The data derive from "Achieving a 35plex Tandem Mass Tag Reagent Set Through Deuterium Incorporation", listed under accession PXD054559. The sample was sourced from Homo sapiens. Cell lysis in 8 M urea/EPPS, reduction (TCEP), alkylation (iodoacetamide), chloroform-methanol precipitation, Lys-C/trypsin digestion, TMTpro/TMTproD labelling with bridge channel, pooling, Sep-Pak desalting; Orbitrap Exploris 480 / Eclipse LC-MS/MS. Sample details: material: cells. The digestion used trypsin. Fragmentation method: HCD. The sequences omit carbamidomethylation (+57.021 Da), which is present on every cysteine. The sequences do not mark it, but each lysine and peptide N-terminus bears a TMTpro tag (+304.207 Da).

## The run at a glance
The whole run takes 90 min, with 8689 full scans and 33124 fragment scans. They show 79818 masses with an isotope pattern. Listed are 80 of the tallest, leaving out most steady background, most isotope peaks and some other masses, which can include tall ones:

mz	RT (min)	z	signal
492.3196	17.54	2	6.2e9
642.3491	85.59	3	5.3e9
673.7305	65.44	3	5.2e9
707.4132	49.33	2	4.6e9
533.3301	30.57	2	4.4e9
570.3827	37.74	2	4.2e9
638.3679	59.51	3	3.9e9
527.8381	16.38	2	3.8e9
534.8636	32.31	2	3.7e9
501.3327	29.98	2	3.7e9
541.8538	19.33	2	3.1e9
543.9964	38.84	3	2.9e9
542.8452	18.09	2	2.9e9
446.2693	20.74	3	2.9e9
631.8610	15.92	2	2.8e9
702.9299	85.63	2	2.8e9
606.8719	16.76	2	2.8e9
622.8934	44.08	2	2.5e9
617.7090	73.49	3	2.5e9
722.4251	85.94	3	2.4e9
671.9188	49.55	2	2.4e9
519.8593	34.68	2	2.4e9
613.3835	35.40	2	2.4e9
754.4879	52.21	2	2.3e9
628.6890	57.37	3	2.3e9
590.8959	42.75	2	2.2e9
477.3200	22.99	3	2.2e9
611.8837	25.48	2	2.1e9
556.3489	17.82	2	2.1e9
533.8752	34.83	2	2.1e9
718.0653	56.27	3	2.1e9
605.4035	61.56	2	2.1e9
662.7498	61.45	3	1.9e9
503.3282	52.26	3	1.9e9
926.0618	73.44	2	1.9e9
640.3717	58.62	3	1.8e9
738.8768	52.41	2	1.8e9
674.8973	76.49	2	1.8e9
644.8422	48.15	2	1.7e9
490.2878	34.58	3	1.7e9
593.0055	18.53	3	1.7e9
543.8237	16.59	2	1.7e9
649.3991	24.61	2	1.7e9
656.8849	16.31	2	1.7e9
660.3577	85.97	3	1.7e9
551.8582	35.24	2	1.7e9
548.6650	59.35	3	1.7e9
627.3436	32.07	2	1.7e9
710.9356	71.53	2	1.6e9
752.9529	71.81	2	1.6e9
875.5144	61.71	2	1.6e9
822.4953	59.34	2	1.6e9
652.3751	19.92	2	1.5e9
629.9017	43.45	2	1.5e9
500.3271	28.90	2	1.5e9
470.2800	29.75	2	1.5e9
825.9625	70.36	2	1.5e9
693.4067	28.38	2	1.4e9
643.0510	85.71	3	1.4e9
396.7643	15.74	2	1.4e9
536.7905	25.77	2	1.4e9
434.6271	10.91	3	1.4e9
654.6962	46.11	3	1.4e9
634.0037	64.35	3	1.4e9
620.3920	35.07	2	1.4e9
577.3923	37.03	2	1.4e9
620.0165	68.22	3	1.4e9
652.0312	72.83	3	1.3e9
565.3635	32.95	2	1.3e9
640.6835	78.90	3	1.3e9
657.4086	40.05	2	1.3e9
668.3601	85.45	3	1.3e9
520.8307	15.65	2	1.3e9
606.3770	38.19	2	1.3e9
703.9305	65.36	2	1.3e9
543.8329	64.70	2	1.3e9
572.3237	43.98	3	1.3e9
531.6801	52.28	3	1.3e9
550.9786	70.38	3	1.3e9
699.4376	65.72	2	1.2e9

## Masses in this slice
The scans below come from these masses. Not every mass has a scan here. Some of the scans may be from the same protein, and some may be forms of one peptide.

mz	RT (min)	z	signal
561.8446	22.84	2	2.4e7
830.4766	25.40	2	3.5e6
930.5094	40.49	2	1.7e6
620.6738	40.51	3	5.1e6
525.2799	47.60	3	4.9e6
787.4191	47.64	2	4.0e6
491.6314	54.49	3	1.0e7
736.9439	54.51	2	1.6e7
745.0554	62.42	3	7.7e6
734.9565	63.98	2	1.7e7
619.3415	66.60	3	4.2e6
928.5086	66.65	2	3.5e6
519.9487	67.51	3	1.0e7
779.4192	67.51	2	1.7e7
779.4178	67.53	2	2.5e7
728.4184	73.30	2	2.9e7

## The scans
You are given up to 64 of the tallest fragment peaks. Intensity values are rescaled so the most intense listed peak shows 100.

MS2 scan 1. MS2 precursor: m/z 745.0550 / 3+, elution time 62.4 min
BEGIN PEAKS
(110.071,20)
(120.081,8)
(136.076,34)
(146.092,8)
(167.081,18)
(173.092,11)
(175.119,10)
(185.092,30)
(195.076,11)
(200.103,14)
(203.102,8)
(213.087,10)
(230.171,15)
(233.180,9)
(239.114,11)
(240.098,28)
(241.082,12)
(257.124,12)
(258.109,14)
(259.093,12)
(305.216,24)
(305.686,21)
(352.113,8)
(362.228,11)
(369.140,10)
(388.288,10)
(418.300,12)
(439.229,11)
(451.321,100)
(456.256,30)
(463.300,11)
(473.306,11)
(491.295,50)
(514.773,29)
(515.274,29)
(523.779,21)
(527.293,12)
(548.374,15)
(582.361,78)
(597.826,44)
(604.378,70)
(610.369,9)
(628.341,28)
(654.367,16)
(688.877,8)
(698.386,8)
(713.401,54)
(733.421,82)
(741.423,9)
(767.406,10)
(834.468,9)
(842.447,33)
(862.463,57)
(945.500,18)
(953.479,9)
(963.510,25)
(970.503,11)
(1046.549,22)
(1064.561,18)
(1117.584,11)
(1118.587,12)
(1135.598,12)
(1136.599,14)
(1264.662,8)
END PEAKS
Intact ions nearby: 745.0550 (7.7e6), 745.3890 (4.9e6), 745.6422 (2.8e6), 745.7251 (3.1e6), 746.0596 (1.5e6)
Possible sequences:
* WIEETTAQQEMMK	99%
From: Microtubule-actin cross-linking factor 1, isoforms 1/2/3/4/5 (MACF1, Q9UPN3)
Peak labels:
173.092 int TA
185.092 int TT-H2O
200.103 int AQ
203.102 int TT
240.098 int QE-H2O
241.082 int EE-H2O
257.124 int QQ
258.109 int QE
259.093 int EE
305.216 tag ion
451.321 y(1)
463.300 a(1)
491.295 b(1)
582.361 y(2)
604.378 b(2)
713.401 y(3)
733.421 b(3)
834.468 a(4)
842.447 y(4)
862.463 b(4)
945.500 b(5)-H2O
953.479 y(5)-NH3
963.510 b(5)
970.503 y(5)
1046.549 b(6)-H2O
1064.561 b(6)
1117.584 b(7)-H2O
1118.587 b(7)-H2O 13C
1135.598 b(7)
1136.599 b(7) 13C

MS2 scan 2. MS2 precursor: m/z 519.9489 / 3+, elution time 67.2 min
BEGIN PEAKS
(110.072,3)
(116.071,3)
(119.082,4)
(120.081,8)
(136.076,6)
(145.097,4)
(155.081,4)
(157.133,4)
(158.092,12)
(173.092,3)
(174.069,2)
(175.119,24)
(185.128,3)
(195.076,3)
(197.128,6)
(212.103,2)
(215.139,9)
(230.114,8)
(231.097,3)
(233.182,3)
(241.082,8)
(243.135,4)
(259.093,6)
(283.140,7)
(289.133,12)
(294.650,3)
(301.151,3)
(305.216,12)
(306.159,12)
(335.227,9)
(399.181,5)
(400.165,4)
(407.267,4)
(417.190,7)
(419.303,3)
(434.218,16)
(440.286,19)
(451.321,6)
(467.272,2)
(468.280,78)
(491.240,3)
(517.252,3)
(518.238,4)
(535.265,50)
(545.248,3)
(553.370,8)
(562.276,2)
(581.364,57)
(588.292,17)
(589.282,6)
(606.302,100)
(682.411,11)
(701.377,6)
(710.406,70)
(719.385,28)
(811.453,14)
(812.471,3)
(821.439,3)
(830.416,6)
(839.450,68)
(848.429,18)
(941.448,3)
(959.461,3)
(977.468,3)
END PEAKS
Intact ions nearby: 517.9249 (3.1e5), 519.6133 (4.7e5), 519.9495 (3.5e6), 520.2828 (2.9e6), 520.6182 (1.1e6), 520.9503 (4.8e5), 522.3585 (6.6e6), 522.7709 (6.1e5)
Possible sequences:
* YLEEIATQMR	99%
From: ATP-dependent 6-phosphofructokinase, platelet type (PFKP, Q01813)
Peak labels:
136.076 immonium Y
145.097 int AT-CO
155.081 int AT-H2O
157.133 int IA-CO
158.092 y(1)-NH3
173.092 int AT
175.119 y(1)
185.128 int IA
212.103 int TQ-H2O
215.139 int LE-CO
230.114 int TQ
231.097 int EE-CO
241.082 int EE-H2O
243.135 int LE
259.093 int EE
283.140 int ATQ-H2O
289.133 y(2)-NH3
294.650 y(5)-H2O 2+
301.151 int ATQ
305.216 tag ion
306.159 y(2)
417.190 y(3)-NH3
434.218 y(3)
440.286 a(1)
468.280 b(1)
517.252 y(4)-H2O
518.238 y(4)-NH3
535.265 y(4)
553.370 a(2)
581.364 b(2)
588.292 y(5)-H2O
589.282 y(5)-NH3
606.302 y(5)
682.411 a(3)
701.377 y(6)-H2O
710.406 b(3)
719.385 y(6)
811.453 a(4)
821.439 b(4)-H2O
830.416 y(7)-H2O
839.450 b(4)
848.429 y(7)
959.461 y(8)-H2O
977.468 y(8)

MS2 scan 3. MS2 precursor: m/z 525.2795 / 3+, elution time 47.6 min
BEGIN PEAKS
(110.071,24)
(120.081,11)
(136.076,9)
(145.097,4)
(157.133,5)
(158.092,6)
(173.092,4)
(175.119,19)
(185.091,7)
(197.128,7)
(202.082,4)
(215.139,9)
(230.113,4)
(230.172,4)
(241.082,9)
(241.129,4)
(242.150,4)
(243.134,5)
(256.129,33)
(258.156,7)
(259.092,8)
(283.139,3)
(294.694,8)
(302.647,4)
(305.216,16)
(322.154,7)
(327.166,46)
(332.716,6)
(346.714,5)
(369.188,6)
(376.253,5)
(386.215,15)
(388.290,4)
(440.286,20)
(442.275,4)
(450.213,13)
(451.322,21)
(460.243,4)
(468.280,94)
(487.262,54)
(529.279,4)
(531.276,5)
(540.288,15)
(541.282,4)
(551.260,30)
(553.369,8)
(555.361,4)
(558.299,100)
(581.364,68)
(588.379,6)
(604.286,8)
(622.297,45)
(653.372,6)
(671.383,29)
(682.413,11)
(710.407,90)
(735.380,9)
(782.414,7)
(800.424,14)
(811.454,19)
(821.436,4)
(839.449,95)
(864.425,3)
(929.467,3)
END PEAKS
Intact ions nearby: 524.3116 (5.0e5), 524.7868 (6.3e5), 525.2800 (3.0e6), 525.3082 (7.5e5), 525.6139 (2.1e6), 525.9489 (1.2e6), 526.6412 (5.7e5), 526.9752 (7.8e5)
Relative to scan 2, the neutral mass is about 15.99 Da heavier. Shared peaks include scan 2's b(1), b(2), b(3), b(4) and y(1). Moved by the same mass: scan 2's y(2) to 322.154, y(3) to 450.213, y(4) to 551.260, y(5) to 622.297, y(6) to 735.380.
Possible sequences:
* YLEEIATQM(+15.99)R	99%
From: ATP-dependent 6-phosphofructokinase, platelet type (PFKP, Q01813)
Peak labels:
136.076 immonium Y
145.097 int AT-CO
158.092 y(1)-NH3
173.092 int AT
175.119 y(1)
215.139 int LE-CO
230.113 int TQ
241.082 int EE-H2O
243.134 int LE
258.156 y(2)-CH4SO
259.092 int EE
302.647 y(5)-H2O 2+
305.216 tag ion
322.154 y(2)
386.215 y(3)-CH4SO
440.286 a(1)
450.213 y(3)
468.280 b(1)
487.262 y(4)-CH4SO
551.260 y(4)
553.369 a(2)
558.299 y(5)-CH4SO
581.364 b(2)
604.286 y(5)-H2O
622.297 y(5)
671.383 y(6)-CH4SO
682.413 a(3)
710.407 b(3)
735.380 y(6)
800.424 y(7)-CH4SO
811.454 a(4)
821.436 b(4)-H2O
839.449 b(4)
864.425 y(7)
929.467 y(8)-CH4SO

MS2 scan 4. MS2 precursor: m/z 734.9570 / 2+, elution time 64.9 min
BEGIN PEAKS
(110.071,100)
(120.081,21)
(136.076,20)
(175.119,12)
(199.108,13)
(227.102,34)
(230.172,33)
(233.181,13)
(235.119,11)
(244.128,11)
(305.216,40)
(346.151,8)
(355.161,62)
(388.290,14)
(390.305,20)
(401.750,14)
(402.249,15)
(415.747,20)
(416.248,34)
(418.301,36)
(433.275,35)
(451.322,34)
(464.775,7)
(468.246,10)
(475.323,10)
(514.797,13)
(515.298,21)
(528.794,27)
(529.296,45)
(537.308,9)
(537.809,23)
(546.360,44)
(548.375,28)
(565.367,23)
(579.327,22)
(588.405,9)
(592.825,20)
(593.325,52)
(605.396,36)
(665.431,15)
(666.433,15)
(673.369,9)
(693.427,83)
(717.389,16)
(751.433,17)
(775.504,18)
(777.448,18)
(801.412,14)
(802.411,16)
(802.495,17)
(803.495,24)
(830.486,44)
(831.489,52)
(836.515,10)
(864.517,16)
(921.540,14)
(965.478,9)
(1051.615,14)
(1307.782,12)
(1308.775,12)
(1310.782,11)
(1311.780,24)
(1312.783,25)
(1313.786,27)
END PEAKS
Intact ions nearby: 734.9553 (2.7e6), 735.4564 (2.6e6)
Possible sequences:
* IFEGLGPK	99%
From: Nuclear receptor corepressor 1 (NCOR1, O75376)
Peak labels:
120.081 immonium F
305.216 tag ion
390.305 a(1)
418.301 b(1)
451.322 y(1)
548.375 y(2)
565.367 b(2)
605.396 y(3)
751.433 b(4)
775.504 y(5)
864.517 b(5)
921.540 b(6)
1051.615 y(7)

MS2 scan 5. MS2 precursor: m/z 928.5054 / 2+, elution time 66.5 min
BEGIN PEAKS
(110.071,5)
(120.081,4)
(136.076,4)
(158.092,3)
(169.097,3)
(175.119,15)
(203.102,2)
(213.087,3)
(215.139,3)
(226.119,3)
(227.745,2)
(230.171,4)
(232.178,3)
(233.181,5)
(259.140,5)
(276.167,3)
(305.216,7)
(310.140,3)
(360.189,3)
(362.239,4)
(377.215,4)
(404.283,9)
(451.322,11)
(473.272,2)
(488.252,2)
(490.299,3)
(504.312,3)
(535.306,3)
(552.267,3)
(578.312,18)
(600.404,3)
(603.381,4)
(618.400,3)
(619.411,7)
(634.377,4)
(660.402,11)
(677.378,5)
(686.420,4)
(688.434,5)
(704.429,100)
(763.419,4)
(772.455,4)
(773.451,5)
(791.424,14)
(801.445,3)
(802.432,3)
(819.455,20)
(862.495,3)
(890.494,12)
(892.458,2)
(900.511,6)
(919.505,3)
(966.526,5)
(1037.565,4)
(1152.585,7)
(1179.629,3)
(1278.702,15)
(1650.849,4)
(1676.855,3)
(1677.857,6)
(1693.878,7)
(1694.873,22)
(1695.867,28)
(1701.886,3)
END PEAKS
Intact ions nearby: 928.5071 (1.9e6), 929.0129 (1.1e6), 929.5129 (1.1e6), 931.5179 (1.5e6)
Possible sequences:
* GTDVNVFN(+0.98)TILTTR	99%
From: Annexin A1 (ANXA1, P04083)
Peak labels:
120.081 immonium F
158.092 y(1)-NH3
175.119 y(1)
203.102 int TT
215.139 int TI
259.140 y(2)-NH3
276.167 y(2)
305.216 tag ion
360.189 y(3)-NH3
362.239 b(1)
377.215 y(3)
473.272 y(4)-NH3
490.299 y(4)
578.312 b(3)
603.381 y(5)
677.378 b(4)
686.420 y(6)-H2O
704.429 y(6)
791.424 b(5)
801.445 y(7)-H2O
802.432 y(7)-NH3
819.455 y(7)
862.495 a(6)
890.494 b(6)
919.505 precursor-H2O 2+
966.526 y(8)
1037.565 b(7)
1152.585 b(8)
1179.629 y(10)
1278.702 y(11)

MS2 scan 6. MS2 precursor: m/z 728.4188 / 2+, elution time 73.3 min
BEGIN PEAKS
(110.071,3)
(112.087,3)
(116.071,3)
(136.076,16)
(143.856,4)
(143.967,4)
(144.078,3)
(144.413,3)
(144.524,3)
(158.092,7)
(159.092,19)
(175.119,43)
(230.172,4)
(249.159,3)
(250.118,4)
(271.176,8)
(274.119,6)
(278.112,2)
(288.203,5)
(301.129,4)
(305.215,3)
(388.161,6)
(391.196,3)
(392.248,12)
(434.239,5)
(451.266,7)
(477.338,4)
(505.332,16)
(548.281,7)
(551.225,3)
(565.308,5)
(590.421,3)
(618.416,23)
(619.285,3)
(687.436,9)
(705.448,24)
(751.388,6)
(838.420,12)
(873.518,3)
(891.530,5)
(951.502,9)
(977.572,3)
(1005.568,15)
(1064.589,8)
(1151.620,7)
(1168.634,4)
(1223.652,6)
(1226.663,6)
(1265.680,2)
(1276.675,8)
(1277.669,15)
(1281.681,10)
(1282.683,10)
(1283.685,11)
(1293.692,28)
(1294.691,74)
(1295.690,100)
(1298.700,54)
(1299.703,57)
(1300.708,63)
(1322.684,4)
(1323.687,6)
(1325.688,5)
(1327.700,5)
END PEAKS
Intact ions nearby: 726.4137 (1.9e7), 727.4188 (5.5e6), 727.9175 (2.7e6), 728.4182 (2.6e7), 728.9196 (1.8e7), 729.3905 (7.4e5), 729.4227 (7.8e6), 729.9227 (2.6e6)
Possible sequences:
* SLISWNYLR	99%
From: Microtubule-actin cross-linking factor 1, isoforms 1/2/3/4/5 (MACF1, Q9UPN3)
Peak labels:
112.087 immonium R-NH3
136.076 immonium Y
158.092 y(1)-NH3
159.092 immonium W
175.119 y(1)
271.176 y(2)-NH3
288.203 y(2)
305.215 tag ion
388.161 int SWN
391.196 int NYL
392.248 b(1)
434.239 y(3)-NH3
451.266 y(3)
477.338 a(2)
505.332 b(2)
548.281 y(4)-NH3
551.225 int SWNY
565.308 y(4)
590.421 a(3)
618.416 b(3)
687.436 b(4)-H2O
705.448 b(4)
751.388 y(5)
838.420 y(6)
873.518 b(5)-H2O
891.530 b(5)
951.502 y(7)
977.572 a(6)
1005.568 b(6)
1064.589 y(8)
1168.634 b(7)

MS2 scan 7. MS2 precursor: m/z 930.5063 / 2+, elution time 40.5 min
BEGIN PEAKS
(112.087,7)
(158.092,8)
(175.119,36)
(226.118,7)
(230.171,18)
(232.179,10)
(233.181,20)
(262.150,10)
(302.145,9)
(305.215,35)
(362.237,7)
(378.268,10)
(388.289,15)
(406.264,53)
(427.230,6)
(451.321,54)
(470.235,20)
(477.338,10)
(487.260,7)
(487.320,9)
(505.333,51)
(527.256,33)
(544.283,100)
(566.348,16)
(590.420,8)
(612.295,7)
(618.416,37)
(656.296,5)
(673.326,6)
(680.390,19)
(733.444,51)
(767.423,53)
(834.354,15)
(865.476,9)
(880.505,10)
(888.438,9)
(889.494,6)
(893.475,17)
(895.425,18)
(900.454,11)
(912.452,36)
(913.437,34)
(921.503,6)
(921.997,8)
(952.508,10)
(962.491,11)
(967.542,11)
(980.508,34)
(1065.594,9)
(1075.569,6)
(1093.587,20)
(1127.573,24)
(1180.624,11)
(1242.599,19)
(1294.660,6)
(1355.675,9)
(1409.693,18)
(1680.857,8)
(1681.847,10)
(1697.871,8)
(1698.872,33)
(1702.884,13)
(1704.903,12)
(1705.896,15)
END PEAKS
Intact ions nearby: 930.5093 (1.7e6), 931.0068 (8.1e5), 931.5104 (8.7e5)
Possible sequences:
* TVIDCSISNDK	99%
From: Transcription factor Dp-1 (TFDP1, Q14186)
Peak labels:
305.215 tag ion
378.268 a(1)
406.264 b(1)
451.321 y(1)
477.338 a(2)
487.320 b(2)-H2O
505.333 b(2)
566.348 y(2)
590.420 a(3)
618.416 b(3)
680.390 y(3)
733.444 b(4)
767.423 y(4)
865.476 a(5)
880.505 y(5)
893.475 b(5)
921.503 precursor-H2O 2+
921.997 precursor-NH3 2+
952.508 a(6)
962.491 b(6)-H2O
967.542 y(6)
980.508 b(6)
1065.594 a(7)
1093.587 b(7)
1127.573 y(7)
1180.624 b(8)
1242.599 y(8)
1294.660 b(9)
1355.675 y(9)
1409.693 b(10)

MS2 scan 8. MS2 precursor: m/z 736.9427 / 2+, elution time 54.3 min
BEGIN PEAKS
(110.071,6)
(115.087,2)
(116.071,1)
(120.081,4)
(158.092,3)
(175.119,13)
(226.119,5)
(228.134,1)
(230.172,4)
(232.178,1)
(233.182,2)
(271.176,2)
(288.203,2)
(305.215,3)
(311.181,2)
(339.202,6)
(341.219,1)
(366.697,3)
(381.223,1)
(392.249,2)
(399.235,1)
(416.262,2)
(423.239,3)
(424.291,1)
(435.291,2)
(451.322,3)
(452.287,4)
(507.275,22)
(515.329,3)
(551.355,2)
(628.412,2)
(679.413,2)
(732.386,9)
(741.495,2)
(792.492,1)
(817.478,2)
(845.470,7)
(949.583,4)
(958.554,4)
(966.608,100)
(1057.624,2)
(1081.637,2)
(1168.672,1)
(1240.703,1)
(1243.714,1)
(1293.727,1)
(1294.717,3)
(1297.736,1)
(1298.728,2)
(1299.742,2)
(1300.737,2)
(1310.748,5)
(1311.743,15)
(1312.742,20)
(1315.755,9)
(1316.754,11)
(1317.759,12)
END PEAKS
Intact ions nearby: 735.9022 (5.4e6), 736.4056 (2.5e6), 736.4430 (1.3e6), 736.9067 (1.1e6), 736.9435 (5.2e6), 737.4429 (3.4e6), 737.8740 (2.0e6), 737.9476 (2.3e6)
Possible sequences:
* SDPQLIVQLR	99%
From: Tumor necrosis factor receptor type 1-associated DEATH domain protein (TRADD, Q15628)
Peak labels:
158.092 y(1)-NH3
175.119 y(1)
226.119 int PQ
228.134 int VQ
271.176 y(2)-NH3
288.203 y(2)
305.215 tag ion
339.202 int PQL
341.219 int IVQ
392.249 b(1)
399.235 y(3)-NH3
416.262 y(3)
452.287 int PQLI
507.275 b(2)
515.329 y(4)
551.355 int PQLIV
628.412 y(5)
679.413 int PQLIVQ
732.386 b(4)
741.495 y(6)
817.478 a(5)
845.470 b(5)
949.583 y(8)-NH3
958.554 b(6)
966.608 y(8)
1057.624 b(7)
1081.637 y(9)

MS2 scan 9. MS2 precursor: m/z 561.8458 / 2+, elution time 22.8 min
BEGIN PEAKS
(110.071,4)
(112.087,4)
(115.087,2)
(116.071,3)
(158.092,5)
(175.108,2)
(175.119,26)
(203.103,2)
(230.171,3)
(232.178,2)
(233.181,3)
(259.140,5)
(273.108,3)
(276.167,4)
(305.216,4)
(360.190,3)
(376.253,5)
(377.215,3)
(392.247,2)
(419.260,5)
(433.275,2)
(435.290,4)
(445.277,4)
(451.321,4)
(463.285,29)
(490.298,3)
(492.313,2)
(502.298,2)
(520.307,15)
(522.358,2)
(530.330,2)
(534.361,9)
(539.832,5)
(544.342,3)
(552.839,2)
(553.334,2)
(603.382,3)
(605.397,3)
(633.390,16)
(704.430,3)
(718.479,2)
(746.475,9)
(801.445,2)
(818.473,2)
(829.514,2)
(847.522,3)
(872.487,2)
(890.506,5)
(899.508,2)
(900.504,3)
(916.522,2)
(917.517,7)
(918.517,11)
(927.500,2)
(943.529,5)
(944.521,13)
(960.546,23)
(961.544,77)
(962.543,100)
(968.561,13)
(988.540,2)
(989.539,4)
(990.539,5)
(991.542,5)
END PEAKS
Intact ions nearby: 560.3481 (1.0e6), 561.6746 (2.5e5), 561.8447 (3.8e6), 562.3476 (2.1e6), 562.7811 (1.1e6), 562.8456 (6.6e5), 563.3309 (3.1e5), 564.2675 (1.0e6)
Compared with scan 5, this peptide measures about 733.32 Da lighter. The peaks in common include that scan's y(1), y(2), y(3), y(4), y(5) and y(6). Moved by the same mass: that scan's b(8) to 419.260 (b(1) here).
Possible sequences:
* NTILTTR	99%
From: Annexin A1 (ANXA1, P04083)
Peak labels:
112.087 immonium R-NH3
158.092 y(1)-NH3
175.119 y(1)
259.140 y(2)-NH3
276.167 y(2)
305.216 tag ion
360.190 y(3)-NH3
377.215 y(3)
419.260 b(1)
490.298 y(4)
492.313 a(2)
502.298 b(2)-H2O
520.307 b(2)
552.839 precursor-H2O 2+
553.334 precursor-NH3 2+
603.382 y(5)
605.397 a(3)
633.390 b(3)
704.430 y(6)
718.479 a(4)
746.475 b(4)
829.514 b(5)-H2O
847.522 b(5)

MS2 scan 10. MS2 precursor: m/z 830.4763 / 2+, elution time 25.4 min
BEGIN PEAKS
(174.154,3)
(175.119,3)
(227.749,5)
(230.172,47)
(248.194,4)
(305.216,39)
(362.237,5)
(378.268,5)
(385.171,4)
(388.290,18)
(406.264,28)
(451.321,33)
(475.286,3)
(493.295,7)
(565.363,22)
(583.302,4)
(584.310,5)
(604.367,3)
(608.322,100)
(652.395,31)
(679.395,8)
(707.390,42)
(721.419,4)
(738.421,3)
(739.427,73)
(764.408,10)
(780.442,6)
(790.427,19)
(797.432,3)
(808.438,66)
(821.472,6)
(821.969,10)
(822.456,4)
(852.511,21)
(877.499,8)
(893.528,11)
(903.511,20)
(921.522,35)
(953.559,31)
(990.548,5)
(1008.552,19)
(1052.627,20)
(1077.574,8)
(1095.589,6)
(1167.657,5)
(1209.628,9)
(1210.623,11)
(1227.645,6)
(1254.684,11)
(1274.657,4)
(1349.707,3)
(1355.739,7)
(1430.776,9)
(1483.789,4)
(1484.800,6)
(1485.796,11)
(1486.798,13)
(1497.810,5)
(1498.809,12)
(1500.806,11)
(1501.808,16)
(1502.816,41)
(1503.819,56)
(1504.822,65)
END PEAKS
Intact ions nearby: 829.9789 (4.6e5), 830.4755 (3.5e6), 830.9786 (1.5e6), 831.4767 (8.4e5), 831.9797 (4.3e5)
Possible sequences:
* TSDVTISSNK	99%
From: Nuclear receptor corepressor 1 (NCOR1, O75376)
Peak labels:
305.216 tag ion
378.268 a(1)
406.264 b(1)
451.321 y(1)
475.286 b(2)-H2O
493.295 b(2)
565.363 y(2)
608.322 b(3)
652.395 y(3)
679.395 a(4)
707.390 b(4)
721.419 y(4)-H2O
739.427 y(4)
780.442 a(5)
790.427 b(5)-H2O
808.438 b(5)
821.472 precursor-H2O 2+
821.969 precursor-NH3 2+
852.511 y(5)
893.528 a(6)
903.511 b(6)-H2O
921.522 b(6)
953.559 y(6)
990.548 b(7)-H2O
1008.552 b(7)
1052.627 y(7)
1077.574 b(8)-H2O
1095.589 b(8)
1167.657 y(8)
1209.628 b(9)
1210.623 b(9) 13C
1254.684 y(9)

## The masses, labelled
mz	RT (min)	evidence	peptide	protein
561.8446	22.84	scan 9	NTILTTR	ANXA1
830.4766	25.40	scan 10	TSDVTISSNK	NCOR1
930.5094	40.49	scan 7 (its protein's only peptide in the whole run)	TVIDCSISNDK	TFDP1 (rests on one peptide)
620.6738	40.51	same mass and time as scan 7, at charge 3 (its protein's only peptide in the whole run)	TVIDCSISNDK	TFDP1 (rests on one peptide)
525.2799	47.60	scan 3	YLEEIATQM(+15.99)R	PFKP
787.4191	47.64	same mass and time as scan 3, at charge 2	YLEEIATQM(+15.99)R	PFKP
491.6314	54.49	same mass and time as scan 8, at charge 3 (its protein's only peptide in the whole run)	SDPQLIVQLR	TRADD (rests on one peptide)
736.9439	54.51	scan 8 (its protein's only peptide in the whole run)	SDPQLIVQLR	TRADD (rests on one peptide)
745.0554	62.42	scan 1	WIEETTAQQEMMK	MACF1
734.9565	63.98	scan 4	IFEGLGPK	NCOR1
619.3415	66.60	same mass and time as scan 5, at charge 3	GTDVNVFN(+0.98)TILTTR	ANXA1
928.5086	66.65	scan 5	GTDVNVFN(+0.98)TILTTR	ANXA1
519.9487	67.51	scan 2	YLEEIATQMR	PFKP
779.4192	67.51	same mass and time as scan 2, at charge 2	YLEEIATQMR	PFKP
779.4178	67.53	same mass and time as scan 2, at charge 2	YLEEIATQMR	PFKP
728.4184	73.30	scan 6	SLISWNYLR	MACF1

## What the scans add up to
- Scans 1 and 6: 2 peptides of Microtubule-actin cross-linking factor 1, isoforms 1/2/3/4/5 (MACF1, Q9UPN3). These scans cover residues 956-964 and 1290-1302 of its 7388 residues.
- Scans 4 and 10: 2 peptides of Nuclear receptor corepressor 1 (NCOR1, O75376). These scans cover residues 253-260 and 1502-1511 of its 2440 residues.
- Scans 5 and 9: 2 peptides of Annexin A1 (ANXA1, P04083). These scans cover residues 215-228 of its 346 residues.